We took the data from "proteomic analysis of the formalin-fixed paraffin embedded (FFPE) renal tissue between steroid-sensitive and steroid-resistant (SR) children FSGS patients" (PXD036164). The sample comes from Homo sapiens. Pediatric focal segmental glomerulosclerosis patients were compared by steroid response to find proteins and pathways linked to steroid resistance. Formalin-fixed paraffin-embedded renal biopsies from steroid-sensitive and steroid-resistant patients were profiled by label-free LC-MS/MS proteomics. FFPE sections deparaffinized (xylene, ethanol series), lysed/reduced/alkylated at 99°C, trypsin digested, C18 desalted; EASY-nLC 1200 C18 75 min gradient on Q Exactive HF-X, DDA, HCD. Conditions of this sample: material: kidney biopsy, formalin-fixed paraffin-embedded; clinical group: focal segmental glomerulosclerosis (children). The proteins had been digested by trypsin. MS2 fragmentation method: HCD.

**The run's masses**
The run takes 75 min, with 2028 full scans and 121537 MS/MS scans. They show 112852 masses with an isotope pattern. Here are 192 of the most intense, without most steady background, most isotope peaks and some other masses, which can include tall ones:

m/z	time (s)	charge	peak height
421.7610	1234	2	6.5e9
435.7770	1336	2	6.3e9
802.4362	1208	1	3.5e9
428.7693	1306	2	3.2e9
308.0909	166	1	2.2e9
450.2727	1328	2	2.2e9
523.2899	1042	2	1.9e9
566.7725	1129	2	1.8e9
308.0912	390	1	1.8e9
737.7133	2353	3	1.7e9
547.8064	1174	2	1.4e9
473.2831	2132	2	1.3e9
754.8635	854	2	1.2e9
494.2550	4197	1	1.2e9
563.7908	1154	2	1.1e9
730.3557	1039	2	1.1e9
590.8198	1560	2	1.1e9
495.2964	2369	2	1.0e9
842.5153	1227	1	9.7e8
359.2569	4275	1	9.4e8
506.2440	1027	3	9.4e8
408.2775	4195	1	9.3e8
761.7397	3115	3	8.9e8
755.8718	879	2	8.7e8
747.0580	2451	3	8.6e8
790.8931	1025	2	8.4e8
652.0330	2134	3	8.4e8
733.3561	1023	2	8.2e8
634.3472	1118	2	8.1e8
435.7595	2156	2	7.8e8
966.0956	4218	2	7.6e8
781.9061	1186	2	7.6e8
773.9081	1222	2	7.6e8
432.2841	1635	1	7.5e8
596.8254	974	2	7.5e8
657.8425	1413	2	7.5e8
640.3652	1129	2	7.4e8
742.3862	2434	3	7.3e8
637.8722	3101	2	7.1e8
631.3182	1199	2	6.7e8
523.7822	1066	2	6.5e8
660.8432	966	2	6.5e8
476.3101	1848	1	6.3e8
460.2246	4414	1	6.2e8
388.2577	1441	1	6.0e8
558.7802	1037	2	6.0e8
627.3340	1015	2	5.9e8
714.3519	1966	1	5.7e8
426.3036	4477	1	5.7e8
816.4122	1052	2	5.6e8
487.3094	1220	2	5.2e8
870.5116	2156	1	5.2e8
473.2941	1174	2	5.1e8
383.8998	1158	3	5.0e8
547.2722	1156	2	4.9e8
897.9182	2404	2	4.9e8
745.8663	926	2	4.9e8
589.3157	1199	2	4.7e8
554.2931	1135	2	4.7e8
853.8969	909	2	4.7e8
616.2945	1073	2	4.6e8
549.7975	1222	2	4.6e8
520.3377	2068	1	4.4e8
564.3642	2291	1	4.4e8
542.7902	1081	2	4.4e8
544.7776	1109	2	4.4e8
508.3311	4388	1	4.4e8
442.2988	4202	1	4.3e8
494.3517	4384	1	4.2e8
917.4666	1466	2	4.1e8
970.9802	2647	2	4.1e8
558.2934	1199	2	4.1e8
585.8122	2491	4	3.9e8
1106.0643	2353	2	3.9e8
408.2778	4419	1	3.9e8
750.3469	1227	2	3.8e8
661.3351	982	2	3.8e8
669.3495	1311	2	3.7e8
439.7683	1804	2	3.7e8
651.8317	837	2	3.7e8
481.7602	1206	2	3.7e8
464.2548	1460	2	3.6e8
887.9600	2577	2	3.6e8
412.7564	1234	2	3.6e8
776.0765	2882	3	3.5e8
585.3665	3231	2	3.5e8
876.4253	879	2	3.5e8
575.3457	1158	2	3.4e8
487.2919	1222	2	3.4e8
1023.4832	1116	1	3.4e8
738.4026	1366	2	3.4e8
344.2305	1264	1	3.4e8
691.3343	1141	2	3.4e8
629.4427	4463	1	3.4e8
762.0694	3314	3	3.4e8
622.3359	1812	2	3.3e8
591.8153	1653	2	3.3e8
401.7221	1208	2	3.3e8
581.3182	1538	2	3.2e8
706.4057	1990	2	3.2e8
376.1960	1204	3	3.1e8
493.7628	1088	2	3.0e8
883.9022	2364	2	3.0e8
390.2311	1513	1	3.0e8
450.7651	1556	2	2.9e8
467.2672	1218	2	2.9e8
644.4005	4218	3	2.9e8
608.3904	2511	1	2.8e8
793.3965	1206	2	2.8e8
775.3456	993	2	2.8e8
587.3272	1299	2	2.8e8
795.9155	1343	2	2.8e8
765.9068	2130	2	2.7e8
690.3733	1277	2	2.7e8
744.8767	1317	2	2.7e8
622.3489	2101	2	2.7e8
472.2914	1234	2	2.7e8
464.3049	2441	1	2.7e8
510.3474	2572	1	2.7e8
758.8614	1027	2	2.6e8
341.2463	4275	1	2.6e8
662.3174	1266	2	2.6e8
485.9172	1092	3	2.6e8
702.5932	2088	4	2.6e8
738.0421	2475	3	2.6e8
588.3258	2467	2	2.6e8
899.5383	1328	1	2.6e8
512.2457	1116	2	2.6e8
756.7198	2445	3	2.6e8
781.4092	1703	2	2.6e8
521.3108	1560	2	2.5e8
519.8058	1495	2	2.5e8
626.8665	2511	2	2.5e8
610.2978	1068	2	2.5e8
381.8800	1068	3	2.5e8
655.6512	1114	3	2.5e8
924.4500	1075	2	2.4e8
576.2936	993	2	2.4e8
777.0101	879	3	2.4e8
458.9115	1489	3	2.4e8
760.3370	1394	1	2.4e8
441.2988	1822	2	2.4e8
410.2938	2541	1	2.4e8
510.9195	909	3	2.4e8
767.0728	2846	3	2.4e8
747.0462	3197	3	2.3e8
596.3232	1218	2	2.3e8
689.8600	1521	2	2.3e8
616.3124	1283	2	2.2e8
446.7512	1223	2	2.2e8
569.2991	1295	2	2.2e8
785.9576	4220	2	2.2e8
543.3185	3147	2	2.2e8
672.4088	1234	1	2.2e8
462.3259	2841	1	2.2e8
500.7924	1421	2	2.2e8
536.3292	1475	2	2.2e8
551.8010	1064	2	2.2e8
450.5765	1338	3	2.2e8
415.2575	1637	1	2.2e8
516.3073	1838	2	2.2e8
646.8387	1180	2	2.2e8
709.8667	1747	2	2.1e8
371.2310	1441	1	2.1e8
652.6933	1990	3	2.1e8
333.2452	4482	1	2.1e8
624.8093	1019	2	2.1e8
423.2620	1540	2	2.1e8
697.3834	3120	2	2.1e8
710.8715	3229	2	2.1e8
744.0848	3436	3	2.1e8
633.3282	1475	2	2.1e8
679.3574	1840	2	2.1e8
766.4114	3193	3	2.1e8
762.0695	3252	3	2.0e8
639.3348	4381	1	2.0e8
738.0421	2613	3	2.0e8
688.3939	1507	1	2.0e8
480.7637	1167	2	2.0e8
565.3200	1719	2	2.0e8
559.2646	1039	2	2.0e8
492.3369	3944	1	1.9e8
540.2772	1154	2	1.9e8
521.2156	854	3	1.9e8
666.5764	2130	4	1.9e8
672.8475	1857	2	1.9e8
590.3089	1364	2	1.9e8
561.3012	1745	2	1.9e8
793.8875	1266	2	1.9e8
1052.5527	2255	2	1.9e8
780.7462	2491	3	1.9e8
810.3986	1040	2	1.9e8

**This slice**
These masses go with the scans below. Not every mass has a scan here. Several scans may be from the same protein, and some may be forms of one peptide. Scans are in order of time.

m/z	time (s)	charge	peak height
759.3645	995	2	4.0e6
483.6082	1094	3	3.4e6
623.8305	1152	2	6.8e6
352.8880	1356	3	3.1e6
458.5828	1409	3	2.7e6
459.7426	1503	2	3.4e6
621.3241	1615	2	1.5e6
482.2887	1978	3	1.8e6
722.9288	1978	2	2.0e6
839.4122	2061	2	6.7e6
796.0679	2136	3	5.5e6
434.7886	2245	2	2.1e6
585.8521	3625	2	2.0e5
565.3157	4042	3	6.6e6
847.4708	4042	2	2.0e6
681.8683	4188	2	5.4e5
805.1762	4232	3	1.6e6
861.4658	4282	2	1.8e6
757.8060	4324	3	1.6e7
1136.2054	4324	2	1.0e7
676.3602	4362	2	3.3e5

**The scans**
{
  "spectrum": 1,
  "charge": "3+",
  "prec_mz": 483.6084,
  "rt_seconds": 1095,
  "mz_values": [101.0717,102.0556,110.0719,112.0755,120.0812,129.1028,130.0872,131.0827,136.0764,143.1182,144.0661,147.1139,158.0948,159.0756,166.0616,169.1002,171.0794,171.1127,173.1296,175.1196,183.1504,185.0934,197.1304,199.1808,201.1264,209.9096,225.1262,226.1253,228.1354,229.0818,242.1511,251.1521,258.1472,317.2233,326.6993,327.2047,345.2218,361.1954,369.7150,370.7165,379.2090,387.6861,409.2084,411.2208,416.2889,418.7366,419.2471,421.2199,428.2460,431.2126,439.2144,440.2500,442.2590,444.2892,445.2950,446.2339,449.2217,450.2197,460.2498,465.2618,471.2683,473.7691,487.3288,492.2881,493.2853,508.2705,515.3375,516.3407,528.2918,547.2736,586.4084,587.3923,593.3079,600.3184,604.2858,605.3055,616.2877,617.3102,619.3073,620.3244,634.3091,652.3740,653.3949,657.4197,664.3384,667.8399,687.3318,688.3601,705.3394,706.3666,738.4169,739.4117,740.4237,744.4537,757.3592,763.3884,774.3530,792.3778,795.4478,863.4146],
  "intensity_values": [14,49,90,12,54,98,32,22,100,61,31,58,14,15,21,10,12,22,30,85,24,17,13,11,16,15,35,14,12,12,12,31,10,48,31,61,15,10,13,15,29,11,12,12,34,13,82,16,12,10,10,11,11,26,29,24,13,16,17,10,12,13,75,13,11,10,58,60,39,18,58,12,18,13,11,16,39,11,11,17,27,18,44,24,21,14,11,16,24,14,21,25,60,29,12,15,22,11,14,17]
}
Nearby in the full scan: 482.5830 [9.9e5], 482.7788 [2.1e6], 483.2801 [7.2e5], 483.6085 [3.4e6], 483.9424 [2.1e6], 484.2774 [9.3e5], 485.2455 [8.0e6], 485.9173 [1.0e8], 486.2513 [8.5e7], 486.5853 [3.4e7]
Putative IDs:
- TSK[+14.0157]DTSASAVAVGLK (likely, 70%)
- TSKD[+14.0157]TSASAVAVGLK (long shot, 15%)
Source protein: Trifunctional enzyme subunit alpha, mitochondrial (HADHA, P40939)
Annotated peaks for the first candidate: 147.11 [y1] | 317.22 [y3] | 416.29 [y4] | 487.33 [y5] | 744.45 [y8] | 446.23 [b4] | 547.27 [b5] | 634.31 [b6] | 705.34 [b7] | 792.38 [b8] | 863.41 [b9] | 129.10 [y1-H2O] | 130.09 [y1-NH3] | 493.29 [y11-H2O++] | 171.08 [b2-H2O] | 616.29 [b6-H2O] | 687.33 [b7-H2O] | 387.69 [b8-H2O++]

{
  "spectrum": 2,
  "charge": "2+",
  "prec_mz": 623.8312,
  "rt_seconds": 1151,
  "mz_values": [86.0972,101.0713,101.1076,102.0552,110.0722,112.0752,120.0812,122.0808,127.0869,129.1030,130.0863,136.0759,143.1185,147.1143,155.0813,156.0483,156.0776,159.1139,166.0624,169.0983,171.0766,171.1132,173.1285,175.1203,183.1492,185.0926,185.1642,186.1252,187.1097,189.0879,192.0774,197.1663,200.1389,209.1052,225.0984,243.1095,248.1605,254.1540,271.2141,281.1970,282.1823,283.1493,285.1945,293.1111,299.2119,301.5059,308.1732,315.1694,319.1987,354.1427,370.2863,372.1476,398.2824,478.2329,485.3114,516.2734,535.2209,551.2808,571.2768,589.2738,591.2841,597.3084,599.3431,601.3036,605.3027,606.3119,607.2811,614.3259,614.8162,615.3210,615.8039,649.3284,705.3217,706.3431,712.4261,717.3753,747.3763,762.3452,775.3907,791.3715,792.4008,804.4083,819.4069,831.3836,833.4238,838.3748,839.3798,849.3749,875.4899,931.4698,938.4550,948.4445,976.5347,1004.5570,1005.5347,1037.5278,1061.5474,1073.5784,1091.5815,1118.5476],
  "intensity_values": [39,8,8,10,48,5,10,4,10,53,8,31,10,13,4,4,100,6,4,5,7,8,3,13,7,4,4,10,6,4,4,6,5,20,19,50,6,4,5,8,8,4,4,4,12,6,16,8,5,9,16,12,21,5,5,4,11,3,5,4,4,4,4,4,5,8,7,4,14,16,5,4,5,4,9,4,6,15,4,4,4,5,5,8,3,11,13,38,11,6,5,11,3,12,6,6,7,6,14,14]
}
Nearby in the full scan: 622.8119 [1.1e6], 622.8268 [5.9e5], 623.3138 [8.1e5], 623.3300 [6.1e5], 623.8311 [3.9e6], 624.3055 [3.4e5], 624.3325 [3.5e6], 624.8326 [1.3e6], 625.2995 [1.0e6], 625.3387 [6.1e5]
Putative IDs: not identified

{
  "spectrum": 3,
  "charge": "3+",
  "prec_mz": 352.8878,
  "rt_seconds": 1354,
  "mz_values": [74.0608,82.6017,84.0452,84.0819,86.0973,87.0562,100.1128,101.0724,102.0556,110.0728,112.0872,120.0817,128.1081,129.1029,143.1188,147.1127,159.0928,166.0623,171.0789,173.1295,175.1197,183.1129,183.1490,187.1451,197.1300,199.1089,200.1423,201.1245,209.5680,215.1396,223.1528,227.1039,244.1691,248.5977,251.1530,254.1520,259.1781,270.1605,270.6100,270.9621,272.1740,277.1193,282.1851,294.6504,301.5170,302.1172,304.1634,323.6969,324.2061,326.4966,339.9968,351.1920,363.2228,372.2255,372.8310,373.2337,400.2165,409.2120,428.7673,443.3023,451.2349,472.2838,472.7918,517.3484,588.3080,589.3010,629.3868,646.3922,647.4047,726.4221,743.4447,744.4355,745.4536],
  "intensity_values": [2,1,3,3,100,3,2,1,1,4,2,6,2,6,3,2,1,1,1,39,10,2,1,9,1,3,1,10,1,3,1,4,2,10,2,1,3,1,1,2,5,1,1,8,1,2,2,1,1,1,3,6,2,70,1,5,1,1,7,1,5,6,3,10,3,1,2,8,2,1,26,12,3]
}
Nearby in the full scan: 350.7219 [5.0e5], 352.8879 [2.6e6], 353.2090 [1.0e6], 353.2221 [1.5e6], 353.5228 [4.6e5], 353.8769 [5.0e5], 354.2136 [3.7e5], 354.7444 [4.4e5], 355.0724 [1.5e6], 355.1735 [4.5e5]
Putative IDs:
- LSLPELTKR (near certain, 99%)
Source protein: Gem-associated protein 5 (GEMIN5, Q8TEQ6)
Annotated peaks: 175.12 [y1] | 517.35 [y4] | 259.18 [y4++] | 646.39 [y5] | 323.70 [y5++] | 743.44 [y6] | 372.23 [y6++] | 428.77 [y7++] | 472.28 [y8++] | 201.12 [b2] | 726.42 [y6-NH3] | 363.22 [y6-H2O++] | 183.11 [b2-H2O] | 173.13 [a2] | 187.15 [int LT-CO] | 197.13 [int LT-H2O] | 199.11 [int PE-CO] | 215.14 [int LT] | 227.10 [int PE] | 74.06 [imm. T] | 84.05 [imm. E-H2O] | 84.08 [imm. K-NH3] | 86.10 [imm. L/I] | 102.06 [imm. E] | 112.09 [imm. R-NH3]

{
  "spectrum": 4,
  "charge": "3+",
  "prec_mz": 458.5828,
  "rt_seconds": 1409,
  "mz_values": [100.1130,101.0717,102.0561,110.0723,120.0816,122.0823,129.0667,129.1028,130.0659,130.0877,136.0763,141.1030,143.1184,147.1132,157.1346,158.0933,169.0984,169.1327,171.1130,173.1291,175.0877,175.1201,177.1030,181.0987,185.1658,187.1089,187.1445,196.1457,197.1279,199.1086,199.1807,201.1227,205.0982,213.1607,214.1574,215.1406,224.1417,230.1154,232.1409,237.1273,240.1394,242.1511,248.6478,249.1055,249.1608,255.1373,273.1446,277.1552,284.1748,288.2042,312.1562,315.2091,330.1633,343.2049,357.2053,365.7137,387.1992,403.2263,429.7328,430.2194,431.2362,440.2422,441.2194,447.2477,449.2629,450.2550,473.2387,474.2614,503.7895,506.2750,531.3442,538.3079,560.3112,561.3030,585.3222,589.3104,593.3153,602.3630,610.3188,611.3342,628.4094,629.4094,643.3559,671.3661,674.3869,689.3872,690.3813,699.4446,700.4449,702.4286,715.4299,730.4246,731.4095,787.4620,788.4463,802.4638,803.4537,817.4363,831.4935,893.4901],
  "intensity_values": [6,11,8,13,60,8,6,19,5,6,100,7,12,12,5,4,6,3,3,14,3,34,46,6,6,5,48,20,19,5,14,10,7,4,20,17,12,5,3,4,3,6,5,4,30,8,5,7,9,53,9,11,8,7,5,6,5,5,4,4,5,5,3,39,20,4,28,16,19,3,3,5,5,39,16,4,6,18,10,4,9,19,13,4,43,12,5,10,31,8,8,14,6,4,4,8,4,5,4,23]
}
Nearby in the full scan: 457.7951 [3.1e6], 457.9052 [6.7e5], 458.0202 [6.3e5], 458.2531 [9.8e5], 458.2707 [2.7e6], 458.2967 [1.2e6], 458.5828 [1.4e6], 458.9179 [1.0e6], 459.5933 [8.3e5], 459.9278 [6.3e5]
Putative IDs:
- GFYIYQEGVK[+14.0157]R (likely, 70%)
- GFYIYQE[+14.0157]GVKR (long shot, 20%)
Source protein: Trifunctional enzyme subunit alpha, mitochondrial (HADHA, P40939)
Annotated peaks for the first candidate: 175.12 [y1] | 602.36 [y5] | 730.42 [y6] | 365.71 [y6++] | 893.49 [y7] | 447.25 [y7++] | 503.79 [y8++] | 585.32 [y9++] | 205.10 [b2] | 158.09 [y1-NH3] | 357.21 [y6-NH3++] | 177.10 [a2] | 101.07 [imm. Q] | 102.06 [imm. E] | 120.08 [imm. F] | 136.08 [imm. Y]

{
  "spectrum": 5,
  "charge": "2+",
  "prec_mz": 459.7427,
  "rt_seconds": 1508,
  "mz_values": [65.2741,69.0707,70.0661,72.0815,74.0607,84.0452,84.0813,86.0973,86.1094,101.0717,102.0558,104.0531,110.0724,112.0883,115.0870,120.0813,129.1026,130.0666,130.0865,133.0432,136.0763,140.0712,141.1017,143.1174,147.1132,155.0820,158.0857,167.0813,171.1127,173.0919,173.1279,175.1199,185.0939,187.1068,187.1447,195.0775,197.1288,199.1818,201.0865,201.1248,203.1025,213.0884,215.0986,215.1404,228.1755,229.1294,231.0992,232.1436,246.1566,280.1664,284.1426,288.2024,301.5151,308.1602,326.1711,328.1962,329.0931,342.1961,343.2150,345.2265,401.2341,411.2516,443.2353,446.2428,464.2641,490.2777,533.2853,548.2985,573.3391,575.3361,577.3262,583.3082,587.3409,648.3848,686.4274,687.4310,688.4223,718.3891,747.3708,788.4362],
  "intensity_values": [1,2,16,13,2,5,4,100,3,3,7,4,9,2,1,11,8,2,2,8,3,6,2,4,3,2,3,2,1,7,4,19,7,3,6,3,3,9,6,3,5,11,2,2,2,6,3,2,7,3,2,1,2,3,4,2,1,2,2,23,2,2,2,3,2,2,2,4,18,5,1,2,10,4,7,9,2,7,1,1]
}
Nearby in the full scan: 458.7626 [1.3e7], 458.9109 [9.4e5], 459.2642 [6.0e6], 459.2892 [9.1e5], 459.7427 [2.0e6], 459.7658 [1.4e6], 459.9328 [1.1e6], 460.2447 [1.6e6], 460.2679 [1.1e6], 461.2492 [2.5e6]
Putative IDs:
- AEMELGLR (toss-up, 60%)
Source protein: Hexokinase-1 (HK1, P19367), if the peptide is right
Annotated peaks: 175.12 [y1] | 288.20 [y2] | 345.23 [y3] | 587.34 [y5] | 718.39 [y6] | 201.09 [b2] | 328.20 [y3-NH3] | 173.09 [a2] | 84.05 [imm. E-H2O] | 86.10 [imm. L/I] | 102.06 [imm. E] | 104.05 [imm. M]

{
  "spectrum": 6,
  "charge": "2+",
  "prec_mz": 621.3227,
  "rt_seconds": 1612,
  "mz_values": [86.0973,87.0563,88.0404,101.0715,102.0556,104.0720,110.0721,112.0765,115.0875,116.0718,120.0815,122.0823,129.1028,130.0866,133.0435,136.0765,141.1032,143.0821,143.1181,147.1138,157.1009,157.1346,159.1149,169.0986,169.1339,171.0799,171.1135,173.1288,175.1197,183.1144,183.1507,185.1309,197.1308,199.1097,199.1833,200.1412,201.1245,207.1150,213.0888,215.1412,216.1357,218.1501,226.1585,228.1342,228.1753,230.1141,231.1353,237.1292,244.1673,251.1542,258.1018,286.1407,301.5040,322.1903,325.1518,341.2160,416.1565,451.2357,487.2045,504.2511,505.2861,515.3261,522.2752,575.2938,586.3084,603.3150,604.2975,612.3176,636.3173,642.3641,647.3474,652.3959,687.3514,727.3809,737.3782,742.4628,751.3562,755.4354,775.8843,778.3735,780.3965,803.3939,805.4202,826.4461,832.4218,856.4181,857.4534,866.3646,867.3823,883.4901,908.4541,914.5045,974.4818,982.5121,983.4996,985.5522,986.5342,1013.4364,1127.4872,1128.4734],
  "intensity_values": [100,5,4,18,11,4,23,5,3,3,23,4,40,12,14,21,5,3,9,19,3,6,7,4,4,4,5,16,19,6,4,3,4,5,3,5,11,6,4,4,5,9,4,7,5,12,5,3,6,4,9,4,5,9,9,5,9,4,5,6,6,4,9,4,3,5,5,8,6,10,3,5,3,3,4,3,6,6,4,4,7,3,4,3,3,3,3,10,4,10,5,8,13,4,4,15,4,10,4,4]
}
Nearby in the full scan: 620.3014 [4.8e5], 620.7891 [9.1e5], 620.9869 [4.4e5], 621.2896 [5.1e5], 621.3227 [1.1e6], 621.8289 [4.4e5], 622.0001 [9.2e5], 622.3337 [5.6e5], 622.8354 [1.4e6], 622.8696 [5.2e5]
Putative IDs:
- [+27.9949]-GLC[+57.0215]GAIHSSIAK (very likely, 85%)
Source protein: ATP synthase F(1) complex subunit gamma, mitochondrial (ATP5F1C, P36542)
Annotated peaks: 147.11 [y1] | 218.15 [y2] | 642.36 [y6] | 755.44 [y7] | 883.49 [y9] | 522.28 [y10++] | 199.11 [b2] | 416.16 [b4] | 487.20 [b5] | 129.10 [y1-H2O] | 130.09 [y1-NH3] | 200.14 [y2-H2O] | 201.12 [y2-NH3] | 171.11 [a2] | 612.32 [precursor-H2O++] | 322.19 [int AIH] | 86.10 [imm. L/I] | 110.07 [imm. H] | 133.04 [imm. C(cam)]

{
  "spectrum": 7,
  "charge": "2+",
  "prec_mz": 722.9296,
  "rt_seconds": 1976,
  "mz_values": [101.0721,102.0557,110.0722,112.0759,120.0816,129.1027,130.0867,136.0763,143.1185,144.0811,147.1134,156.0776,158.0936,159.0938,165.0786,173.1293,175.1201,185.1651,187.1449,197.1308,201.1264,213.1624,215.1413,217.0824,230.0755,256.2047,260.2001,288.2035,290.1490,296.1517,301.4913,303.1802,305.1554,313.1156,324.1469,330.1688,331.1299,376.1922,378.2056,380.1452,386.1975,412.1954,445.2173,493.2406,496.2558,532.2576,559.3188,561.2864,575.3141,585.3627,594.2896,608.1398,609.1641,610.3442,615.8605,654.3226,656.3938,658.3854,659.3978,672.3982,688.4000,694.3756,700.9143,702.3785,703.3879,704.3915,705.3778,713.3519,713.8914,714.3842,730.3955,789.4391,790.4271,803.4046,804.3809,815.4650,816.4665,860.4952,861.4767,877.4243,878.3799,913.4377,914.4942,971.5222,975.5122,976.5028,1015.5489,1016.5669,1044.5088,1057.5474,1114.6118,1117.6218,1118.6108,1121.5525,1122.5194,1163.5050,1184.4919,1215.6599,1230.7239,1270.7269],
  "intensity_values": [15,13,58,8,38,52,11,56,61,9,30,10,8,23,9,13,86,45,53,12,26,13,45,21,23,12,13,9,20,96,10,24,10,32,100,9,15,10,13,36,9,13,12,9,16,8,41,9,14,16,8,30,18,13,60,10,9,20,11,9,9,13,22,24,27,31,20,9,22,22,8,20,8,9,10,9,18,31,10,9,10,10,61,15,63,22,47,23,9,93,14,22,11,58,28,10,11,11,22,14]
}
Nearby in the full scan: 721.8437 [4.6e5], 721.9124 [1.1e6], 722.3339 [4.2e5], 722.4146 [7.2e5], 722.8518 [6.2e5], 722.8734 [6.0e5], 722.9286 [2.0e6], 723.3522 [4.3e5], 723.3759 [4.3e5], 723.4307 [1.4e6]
Putative IDs:
- TILK[+14.0157]DATLTALDR (very likely, 90%)
Source protein: Trifunctional enzyme subunit alpha, mitochondrial (HADHA, P40939)
Annotated peaks: 175.12 [y1] | 290.15 [y2] | 575.31 [y5] | 688.40 [y6] | 789.44 [y7] | 860.50 [y8] | 975.51 [y9] | 1117.62 [y10] | 559.32 [y10++] | 1230.72 [y11] | 615.86 [y11++] | 672.40 [y12++] | 215.14 [b2] | 585.36 [b5] | 656.39 [b6] | 1270.73 [b12] | 158.09 [y1-NH3] | 386.20 [y3-NH3] | 197.13 [b2-H2O] | 187.14 [a2]

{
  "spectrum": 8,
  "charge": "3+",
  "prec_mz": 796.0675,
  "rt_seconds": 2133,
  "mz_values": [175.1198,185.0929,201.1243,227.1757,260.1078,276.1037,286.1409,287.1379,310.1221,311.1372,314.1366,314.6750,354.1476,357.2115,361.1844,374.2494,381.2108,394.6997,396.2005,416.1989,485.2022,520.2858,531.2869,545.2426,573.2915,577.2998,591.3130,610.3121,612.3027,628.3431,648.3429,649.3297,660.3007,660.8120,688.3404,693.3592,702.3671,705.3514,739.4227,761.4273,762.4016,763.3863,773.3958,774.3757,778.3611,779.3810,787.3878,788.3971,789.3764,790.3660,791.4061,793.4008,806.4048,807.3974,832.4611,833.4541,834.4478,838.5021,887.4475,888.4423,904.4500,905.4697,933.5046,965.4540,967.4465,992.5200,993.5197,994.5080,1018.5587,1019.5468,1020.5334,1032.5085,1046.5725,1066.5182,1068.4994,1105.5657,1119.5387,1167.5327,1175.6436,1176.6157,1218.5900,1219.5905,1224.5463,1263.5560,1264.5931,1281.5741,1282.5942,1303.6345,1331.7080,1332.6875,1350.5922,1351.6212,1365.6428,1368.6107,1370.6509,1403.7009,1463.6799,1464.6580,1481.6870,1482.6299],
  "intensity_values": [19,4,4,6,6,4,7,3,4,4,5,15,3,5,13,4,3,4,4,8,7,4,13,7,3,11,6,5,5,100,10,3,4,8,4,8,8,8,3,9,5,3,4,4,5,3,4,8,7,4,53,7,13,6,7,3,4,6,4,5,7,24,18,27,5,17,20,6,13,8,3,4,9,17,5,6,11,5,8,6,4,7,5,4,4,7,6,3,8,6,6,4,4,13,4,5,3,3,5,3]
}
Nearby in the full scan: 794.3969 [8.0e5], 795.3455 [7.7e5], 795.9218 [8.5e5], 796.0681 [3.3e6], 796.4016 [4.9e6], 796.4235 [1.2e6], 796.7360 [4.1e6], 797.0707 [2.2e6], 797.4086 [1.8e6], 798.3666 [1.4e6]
Putative IDs:
- KDLYANTVLSGGSTM[+57.0215]YPGIADR (likely, 70%)
Source protein: Beta-actin-like protein 2 (ACTBL2, Q562R1), if the peptide is right
Annotated peaks: 175.12 [y1] | 361.18 [y3] | 531.29 [y5] | 628.34 [y6] | 314.68 [y6++] | 791.41 [y7] | 396.20 [y7++] | 1167.53 [y10] | 1224.55 [y11] | 1281.57 [y12] | 1368.61 [y13] | 1481.69 [y14] | 357.21 [b3] | 520.29 [b4] | 591.31 [b5] | 705.35 [b6] | 806.40 [b7] | 905.47 [b8] | 1018.56 [b9] | 610.31 [b12++] | 773.40 [y7-H2O] | 774.38 [y7-NH3] | 1263.56 [y12-H2O] | 1350.59 [y13-H2O] | 1351.62 [y13-NH3] | 1463.68 [y14-H2O] | 1464.66 [y14-NH3] | 688.34 [b6-NH3] | 788.40 [b7-H2O] | 789.38 [b7-NH3] | 394.70 [b7-H2O++] | 887.45 [b8-H2O] | 888.44 [b8-NH3] | 573.29 [b11-NH3++] | 201.12 [int TV]

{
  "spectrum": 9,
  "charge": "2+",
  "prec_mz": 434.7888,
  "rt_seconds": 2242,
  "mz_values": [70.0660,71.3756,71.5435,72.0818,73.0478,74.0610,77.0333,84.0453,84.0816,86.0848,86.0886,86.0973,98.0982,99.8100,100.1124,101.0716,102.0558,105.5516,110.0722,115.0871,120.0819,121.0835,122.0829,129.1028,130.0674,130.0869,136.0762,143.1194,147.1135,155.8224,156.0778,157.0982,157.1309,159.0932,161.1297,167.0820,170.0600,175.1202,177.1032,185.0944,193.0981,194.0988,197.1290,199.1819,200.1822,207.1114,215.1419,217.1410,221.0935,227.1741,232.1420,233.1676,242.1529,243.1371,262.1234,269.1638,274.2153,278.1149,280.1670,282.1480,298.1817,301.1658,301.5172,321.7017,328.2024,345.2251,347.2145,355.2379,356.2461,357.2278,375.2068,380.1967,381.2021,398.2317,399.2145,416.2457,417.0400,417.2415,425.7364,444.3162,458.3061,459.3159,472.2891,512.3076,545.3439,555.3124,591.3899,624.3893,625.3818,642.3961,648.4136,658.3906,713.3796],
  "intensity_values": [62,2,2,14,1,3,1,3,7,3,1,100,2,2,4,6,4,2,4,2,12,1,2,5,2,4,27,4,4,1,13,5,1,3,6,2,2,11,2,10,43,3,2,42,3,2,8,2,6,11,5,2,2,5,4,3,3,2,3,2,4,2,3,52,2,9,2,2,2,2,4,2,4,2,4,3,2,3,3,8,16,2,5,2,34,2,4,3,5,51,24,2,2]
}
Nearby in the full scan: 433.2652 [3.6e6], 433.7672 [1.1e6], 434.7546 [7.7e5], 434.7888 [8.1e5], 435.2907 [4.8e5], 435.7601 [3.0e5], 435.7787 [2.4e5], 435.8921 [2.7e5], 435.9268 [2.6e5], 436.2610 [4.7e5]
Putative IDs:
- LLPSLIGR (near certain, 99%)
Source protein: Ribosomal L1 domain-containing protein 1 (RSL1D1, O76021)
Annotated peaks: 175.12 [y1] | 232.14 [y2] | 345.23 [y3] | 458.31 [y4] | 545.34 [y5] | 642.40 [y6] | 321.70 [y6++] | 227.17 [b2] | 328.20 [y3-NH3] | 624.39 [y6-H2O] | 199.18 [a2] | 157.10 [int PS-CO] | 167.08 [int PS-H2O] | 185.09 [int PS] | 70.07 [imm. P] | 86.10 [imm. L/I]

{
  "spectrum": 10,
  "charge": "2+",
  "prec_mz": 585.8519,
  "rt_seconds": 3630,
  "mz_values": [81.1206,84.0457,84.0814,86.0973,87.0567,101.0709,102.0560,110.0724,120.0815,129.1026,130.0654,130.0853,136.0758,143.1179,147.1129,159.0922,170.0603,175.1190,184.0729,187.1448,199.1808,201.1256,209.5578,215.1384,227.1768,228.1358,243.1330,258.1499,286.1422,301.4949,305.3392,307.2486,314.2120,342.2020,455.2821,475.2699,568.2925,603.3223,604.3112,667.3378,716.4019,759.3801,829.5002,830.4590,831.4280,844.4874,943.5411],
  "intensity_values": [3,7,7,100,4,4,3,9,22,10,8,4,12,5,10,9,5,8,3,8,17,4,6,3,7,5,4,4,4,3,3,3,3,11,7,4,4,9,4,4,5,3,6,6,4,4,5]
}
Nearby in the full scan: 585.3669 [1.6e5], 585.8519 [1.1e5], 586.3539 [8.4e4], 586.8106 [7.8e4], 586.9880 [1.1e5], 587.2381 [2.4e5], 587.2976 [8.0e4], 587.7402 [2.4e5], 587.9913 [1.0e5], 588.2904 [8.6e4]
Putative IDs:
- [+27.9949]-TLVLIGASGVGR (very likely, 85%)
Source protein: 55 kDa erythrocyte membrane protein (MPP1, Q00013)
Annotated peaks: 175.12 [y1] | 475.27 [y5] | 603.32 [y7] | 716.40 [y8] | 829.50 [y9] | 243.13 [b2] | 342.20 [b3] | 455.28 [b4] | 102.06 [a1] | 215.14 [a2] | 314.21 [a3] | 199.18 [int LI-CO] | 227.18 [int LI] | 86.10 [imm. L/I]

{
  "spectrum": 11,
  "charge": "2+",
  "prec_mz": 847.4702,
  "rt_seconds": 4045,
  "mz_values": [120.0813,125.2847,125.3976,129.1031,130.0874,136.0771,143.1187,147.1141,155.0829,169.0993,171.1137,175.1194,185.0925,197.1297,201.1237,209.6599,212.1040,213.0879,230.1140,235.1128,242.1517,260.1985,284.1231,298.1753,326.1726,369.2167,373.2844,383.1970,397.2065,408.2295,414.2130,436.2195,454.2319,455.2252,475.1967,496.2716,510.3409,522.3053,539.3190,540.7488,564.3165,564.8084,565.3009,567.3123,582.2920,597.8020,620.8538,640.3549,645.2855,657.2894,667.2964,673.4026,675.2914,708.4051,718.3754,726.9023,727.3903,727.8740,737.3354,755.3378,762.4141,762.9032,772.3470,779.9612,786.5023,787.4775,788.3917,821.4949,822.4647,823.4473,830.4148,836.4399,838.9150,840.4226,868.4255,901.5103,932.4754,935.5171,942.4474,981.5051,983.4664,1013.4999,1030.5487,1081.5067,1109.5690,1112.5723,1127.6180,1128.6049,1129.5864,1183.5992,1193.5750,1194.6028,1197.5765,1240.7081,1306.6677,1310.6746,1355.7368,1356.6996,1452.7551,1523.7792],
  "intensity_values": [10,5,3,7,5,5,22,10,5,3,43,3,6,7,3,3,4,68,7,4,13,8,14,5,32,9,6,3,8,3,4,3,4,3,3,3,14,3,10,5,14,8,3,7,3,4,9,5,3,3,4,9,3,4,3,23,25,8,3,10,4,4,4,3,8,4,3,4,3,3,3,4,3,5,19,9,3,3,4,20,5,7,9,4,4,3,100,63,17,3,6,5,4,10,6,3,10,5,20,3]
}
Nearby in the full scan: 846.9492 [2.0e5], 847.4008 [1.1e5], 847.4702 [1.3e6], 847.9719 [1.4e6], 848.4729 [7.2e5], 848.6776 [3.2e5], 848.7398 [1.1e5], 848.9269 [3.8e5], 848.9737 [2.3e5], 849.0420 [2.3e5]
Putative IDs:
- GLAPDLPEDLYHLIK (near certain, 99%)
Source protein: Small ribosomal subunit protein uS15 (RPS13, P62277)
Annotated peaks: 147.11 [y1] | 260.20 [y2] | 373.28 [y3] | 510.34 [y4] | 673.40 [y5] | 786.50 [y6] | 901.51 [y7] | 1030.55 [y8] | 1127.62 [y9] | 564.32 [y9++] | 1240.71 [y10] | 620.85 [y10++] | 1355.74 [y11] | 1452.76 [y12] | 726.90 [y12++] | 762.41 [y13++] | 171.11 [b2] | 242.15 [b3] | 454.23 [b5] | 567.31 [b6] | 129.10 [y1-H2O] | 130.09 [y1-NH3] | 718.38 [y12-NH3++] | 436.22 [b5-H2O] | 143.12 [a2] | 539.32 [a6] | 326.17 [int PDL] | 414.21 [int LYH] | 667.30 [int PDLPED] | 755.34 [int PEDLYH] | 136.08 [imm. Y]

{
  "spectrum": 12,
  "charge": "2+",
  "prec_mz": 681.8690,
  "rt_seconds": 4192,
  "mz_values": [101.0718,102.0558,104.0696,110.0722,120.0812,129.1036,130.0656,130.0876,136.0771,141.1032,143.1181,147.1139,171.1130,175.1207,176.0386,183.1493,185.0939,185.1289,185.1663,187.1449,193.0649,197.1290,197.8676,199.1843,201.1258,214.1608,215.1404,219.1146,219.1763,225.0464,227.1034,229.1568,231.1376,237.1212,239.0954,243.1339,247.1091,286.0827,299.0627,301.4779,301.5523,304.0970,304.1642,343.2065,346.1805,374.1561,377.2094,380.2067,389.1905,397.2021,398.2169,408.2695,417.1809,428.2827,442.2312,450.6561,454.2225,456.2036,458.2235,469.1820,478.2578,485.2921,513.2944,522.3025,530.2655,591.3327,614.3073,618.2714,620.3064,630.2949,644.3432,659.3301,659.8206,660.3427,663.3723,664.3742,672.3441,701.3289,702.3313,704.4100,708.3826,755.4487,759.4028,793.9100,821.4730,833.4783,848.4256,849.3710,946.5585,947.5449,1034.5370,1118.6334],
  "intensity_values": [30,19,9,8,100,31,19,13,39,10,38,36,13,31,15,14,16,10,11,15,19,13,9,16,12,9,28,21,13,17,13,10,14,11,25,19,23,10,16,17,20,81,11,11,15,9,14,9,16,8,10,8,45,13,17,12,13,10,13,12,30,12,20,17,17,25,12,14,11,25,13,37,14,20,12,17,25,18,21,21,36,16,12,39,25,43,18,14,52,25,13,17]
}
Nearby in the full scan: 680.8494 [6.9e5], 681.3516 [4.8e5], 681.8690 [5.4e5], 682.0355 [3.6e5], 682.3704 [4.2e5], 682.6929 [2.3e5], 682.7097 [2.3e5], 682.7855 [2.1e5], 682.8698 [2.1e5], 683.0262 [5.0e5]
Putative IDs:
- [+27.9949]-M[+15.9949]QLLEIITTEK (very likely, 90%)
Source protein: Trifunctional enzyme subunit alpha, mitochondrial (HADHA, P40939)
Annotated peaks: 147.11 [y1] | 377.21 [y3] | 478.26 [y4] | 591.33 [y5] | 704.41 [y6] | 946.56 [y8] | 176.04 [b1] | 304.10 [b2] | 417.18 [b3] | 530.27 [b4] | 129.10 [y1-H2O] | 130.09 [y1-NH3] | 286.08 [b2-H2O] | 389.19 [a3] | 101.07 [imm. Q] | 102.06 [imm. E]

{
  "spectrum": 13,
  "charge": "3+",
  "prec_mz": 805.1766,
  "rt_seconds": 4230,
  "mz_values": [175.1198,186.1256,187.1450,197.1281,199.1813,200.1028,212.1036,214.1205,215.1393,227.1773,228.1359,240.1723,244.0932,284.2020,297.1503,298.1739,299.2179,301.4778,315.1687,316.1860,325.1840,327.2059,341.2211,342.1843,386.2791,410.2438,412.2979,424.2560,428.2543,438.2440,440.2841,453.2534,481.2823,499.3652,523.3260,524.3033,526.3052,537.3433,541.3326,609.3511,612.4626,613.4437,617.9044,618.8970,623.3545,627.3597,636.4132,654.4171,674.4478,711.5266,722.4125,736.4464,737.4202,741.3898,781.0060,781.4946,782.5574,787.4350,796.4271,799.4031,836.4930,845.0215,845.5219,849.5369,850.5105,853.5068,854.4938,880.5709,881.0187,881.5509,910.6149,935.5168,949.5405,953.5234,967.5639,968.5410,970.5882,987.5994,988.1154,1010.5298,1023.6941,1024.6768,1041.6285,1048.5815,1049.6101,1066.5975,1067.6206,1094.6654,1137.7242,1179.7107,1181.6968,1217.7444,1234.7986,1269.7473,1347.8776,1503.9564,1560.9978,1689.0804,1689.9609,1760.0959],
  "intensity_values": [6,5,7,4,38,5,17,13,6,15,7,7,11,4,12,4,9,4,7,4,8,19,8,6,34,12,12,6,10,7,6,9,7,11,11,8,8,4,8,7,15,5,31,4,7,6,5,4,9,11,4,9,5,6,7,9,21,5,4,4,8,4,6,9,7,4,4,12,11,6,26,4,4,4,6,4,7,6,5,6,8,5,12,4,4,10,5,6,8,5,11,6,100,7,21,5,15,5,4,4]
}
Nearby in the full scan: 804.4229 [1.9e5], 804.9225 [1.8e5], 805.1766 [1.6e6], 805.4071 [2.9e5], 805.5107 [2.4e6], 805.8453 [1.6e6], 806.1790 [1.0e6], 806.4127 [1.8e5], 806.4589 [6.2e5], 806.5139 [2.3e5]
Putative IDs:
- LLGGVTIAQGGVLPNIQAVLLPK[+14.0157]K (likely, 80%)
- LLGGVTIAQGGVLPNIQAVLLPKK[+14.0157] (long shot, 10%)
Source protein: Histone H2AX (H2AX, P16104) (or a close relative)
Annotated peaks for the first candidate: 386.28 [y3] | 499.37 [y4] | 711.53 [y6] | 782.56 [y7] | 910.61 [y8] | 1023.69 [y9] | 1137.72 [y10] | 1234.80 [y11] | 617.90 [y11++] | 1347.88 [y12] | 674.45 [y12++] | 1503.96 [y14] | 1561.00 [y15] | 781.01 [y15++] | 1689.08 [y16] | 845.02 [y16++] | 1760.10 [y17] | 987.60 [y19++] | 227.18 [b2] | 284.20 [b3] | 341.22 [b4] | 440.28 [b5] | 541.33 [b6] | 654.42 [b7] | 853.51 [b9] | 967.56 [b11] | 1179.71 [b13] | 1217.74 [y11-NH3] | 523.33 [b6-H2O] | 636.41 [b7-H2O] | 836.49 [b9-NH3] | 949.54 [b11-H2O] | 1049.61 [b12-NH3] | 199.18 [a2] | 412.30 [a5] | 187.15 [int TI-CO] | 197.13 [int TI-H2O] | 200.10 [int AQ] | 212.10 [int PN] | 214.12 [int GGV] | 215.14 [int TI] | 228.14 [int NI] | 240.17 [int PK[+14.0157]] | 315.17 [int GGVT] | 327.21 [int LGGV] | 424.26 [int VLPN] | 623.35 [int PNIQAV] | 845.52 [y16++ isotope]

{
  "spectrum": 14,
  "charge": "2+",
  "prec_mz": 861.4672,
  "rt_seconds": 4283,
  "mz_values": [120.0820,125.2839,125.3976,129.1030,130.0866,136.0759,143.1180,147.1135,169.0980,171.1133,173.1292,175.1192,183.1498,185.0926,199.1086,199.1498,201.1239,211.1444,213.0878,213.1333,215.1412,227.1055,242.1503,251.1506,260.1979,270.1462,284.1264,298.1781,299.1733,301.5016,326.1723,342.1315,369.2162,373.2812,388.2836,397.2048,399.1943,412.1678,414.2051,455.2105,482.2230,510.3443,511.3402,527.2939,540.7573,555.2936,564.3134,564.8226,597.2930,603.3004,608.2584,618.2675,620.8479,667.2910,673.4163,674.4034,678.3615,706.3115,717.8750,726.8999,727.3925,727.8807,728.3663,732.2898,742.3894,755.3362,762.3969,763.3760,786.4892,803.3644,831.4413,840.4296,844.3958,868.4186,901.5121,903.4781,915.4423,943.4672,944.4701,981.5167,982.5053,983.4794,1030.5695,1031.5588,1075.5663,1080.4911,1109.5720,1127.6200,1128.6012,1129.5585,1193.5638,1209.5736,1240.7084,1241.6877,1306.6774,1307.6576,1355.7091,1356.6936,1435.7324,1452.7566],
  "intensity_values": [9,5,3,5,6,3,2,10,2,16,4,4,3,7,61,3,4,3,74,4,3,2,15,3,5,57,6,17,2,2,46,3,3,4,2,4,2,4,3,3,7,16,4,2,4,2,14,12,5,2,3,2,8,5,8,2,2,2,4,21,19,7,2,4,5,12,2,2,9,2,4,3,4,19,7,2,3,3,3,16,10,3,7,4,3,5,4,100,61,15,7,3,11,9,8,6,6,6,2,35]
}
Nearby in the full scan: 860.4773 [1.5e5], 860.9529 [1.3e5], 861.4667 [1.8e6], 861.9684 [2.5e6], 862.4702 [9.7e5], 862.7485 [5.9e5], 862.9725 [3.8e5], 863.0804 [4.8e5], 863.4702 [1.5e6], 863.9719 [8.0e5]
Relative to scan 11, this peptide measures about 27.99 Da heavier. Recurring here: scan 11's y9, y9++, y10, y10++, y11, y12, y12++ and y13++. Moved by the same mass: scan 11's b2 to 199.11, b3 to 270.15, b5 to 482.22.
Putative IDs:
- [+27.9949]-GLAPDLPEDLYHLIK (very likely, 85%)
Source protein: Small ribosomal subunit protein uS15 (RPS13, P62277)
Annotated peaks: 147.11 [y1] | 260.20 [y2] | 373.28 [y3] | 510.34 [y4] | 673.42 [y5] | 786.49 [y6] | 901.51 [y7] | 1030.57 [y8] | 1127.62 [y9] | 564.31 [y9++] | 1240.71 [y10] | 620.85 [y10++] | 1355.71 [y11] | 678.36 [y11++] | 1452.76 [y12] | 726.90 [y12++] | 762.40 [y13++] | 199.11 [b2] | 270.15 [b3] | 482.22 [b5] | 129.10 [y1-H2O] | 130.09 [y1-NH3] | 555.29 [y9-H2O++] | 1435.73 [y12-NH3] | 717.88 [y12-H2O++] | 171.11 [a2] | 242.15 [a3] | 169.10 [int AP] | 183.15 [int LP-CO] | 185.09 [int PD-CO] | 211.14 [int LP] | 213.09 [int PD] | 227.11 [int PE] | 251.15 [int HL] | 284.13 [int APD] | 326.17 [int PDL] | 342.13 [int PED] | 755.34 [int PEDLYH] | 136.08 [imm. Y]

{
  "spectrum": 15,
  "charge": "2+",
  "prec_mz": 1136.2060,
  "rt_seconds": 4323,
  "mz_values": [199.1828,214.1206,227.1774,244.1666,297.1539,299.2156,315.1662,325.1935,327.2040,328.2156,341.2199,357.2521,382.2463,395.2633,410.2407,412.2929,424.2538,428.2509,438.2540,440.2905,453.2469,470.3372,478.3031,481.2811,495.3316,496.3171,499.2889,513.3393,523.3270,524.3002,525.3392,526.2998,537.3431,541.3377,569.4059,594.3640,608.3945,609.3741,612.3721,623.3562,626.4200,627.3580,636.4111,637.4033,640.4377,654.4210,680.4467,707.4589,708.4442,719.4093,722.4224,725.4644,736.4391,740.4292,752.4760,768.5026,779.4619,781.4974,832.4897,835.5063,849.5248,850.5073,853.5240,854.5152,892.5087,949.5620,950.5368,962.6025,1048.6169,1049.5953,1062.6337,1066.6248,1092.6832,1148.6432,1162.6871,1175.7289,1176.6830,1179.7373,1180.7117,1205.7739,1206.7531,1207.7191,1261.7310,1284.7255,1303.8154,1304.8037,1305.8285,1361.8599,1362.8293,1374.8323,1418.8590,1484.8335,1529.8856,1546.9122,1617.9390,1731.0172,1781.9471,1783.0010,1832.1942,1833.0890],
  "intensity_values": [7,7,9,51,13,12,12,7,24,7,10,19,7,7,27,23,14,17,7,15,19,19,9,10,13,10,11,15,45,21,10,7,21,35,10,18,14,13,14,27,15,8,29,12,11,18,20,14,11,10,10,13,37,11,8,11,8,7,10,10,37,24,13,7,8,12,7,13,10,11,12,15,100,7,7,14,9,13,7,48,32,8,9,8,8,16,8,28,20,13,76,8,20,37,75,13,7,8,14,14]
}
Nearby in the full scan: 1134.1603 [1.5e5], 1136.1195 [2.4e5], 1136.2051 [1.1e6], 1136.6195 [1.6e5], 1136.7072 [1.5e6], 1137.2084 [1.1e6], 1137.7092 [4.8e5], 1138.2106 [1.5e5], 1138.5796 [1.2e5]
Putative IDs:
- LLGGVTIAQGGVLPNIQAVLLPK (near certain, 99%)
Source protein: Histone H2AX (H2AX, P16104) (or a close relative)
Annotated peaks: 244.17 [y2] | 357.25 [y3] | 470.34 [y4] | 569.41 [y5] | 640.44 [y6] | 768.50 [y7] | 1092.68 [y10] | 1205.77 [y11] | 1361.86 [y13] | 227.18 [b2] | 341.22 [b4] | 440.29 [b5] | 541.34 [b6] | 654.42 [b7] | 725.46 [b8] | 853.52 [b9] | 1066.62 [b12] | 523.33 [b6-H2O] | 636.41 [b7-H2O] | 707.46 [b8-H2O] | 835.51 [b9-H2O] | 949.56 [b11-H2O] | 950.54 [b11-NH3] | 1048.62 [b12-H2O] | 1049.60 [b12-NH3] | 1162.69 [b13-NH3] | 199.18 [a2] | 412.29 [a5] | 513.34 [a6] | 214.12 [int GGV] | 315.17 [int GGVT] | 327.20 [int LGGV] | 453.25 [int PNIQ] | 623.36 [int PNIQAV]

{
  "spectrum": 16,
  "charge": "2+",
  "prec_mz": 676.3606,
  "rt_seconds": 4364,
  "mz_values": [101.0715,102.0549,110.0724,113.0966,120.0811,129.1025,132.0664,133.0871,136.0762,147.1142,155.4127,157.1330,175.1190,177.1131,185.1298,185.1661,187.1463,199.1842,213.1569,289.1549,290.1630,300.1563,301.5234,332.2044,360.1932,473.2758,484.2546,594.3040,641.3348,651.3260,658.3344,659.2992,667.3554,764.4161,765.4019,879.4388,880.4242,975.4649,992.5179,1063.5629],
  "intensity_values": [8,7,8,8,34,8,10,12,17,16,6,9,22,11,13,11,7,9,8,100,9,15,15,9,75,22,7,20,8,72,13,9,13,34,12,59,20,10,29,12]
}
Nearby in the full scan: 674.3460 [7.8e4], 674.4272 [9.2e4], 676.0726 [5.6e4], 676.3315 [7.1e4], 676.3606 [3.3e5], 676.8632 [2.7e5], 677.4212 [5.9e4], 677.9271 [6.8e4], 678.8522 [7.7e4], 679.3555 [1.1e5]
Putative IDs:
- [+27.9949]-FLALDLGGTNFR (very likely, 90%)
Source protein: Hexokinase-1 (HK1, P19367) (or a close relative)
Annotated peaks: 175.12 [y1] | 594.30 [y5] | 651.33 [y6] | 764.42 [y7] | 879.44 [y8] | 992.52 [y9] | 1063.56 [y10] | 289.15 [b2] | 360.19 [b3] | 473.28 [b4] | 332.20 [a3] | 667.36 [precursor-H2O++] | 157.13 [int LA-CO] | 185.13 [int LA] | 300.16 [int ALD] | 120.08 [imm. F]

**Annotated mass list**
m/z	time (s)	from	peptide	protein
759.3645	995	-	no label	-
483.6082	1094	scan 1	TSK[+14.0157]DTSASAVAVGLK (site uncertain)	HADHA
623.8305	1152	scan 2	no label	-
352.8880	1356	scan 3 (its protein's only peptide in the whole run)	LSLPELTKR	GEMIN5 (rests on one peptide)
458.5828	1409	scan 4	GFYIYQEGVK[+14.0157]R (site uncertain)	HADHA
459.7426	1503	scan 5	AEMELGLR (uncertain)	HK1, if the peptide is right
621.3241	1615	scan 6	[+27.9949]-GLC[+57.0215]GAIHSSIAK	ATP5F1C
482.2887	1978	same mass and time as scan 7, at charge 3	TILK[+14.0157]DATLTALDR	HADHA
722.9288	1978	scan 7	TILK[+14.0157]DATLTALDR	HADHA
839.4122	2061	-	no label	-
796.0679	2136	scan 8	KDLYANTVLSGGSTM[+57.0215]YPGIADR (uncertain)	ACTBL2, if the peptide is right
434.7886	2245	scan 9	LLPSLIGR	RSL1D1
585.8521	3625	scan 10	[+27.9949]-TLVLIGASGVGR	MPP1
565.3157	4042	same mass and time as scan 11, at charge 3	GLAPDLPEDLYHLIK	RPS13
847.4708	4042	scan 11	GLAPDLPEDLYHLIK	RPS13
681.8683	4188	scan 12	[+27.9949]-M[+15.9949]QLLEIITTEK	HADHA
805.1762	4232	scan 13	LLGGVTIAQGGVLPNIQAVLLPK[+14.0157]K (site uncertain)	H2AX (or a close relative)
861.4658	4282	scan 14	[+27.9949]-GLAPDLPEDLYHLIK	RPS13
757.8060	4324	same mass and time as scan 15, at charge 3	LLGGVTIAQGGVLPNIQAVLLPK	H2AX (or a close relative)
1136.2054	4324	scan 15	LLGGVTIAQGGVLPNIQAVLLPK	H2AX (or a close relative)
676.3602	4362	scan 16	[+27.9949]-FLALDLGGTNFR	HK1 (or a close relative)

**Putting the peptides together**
- Scans 1, 4, 7 and 12: 4 peptides of Trifunctional enzyme subunit alpha, mitochondrial (HADHA, P40939). These scans cover residues 387-399, 506-531 and 635-645 of its 763 residues.
- Scans 13 and 15: 2 peptides of Histone H2AX (H2AX, P16104). These scans cover residues 97-120 of its 143 residues. Each could also come from a close relative.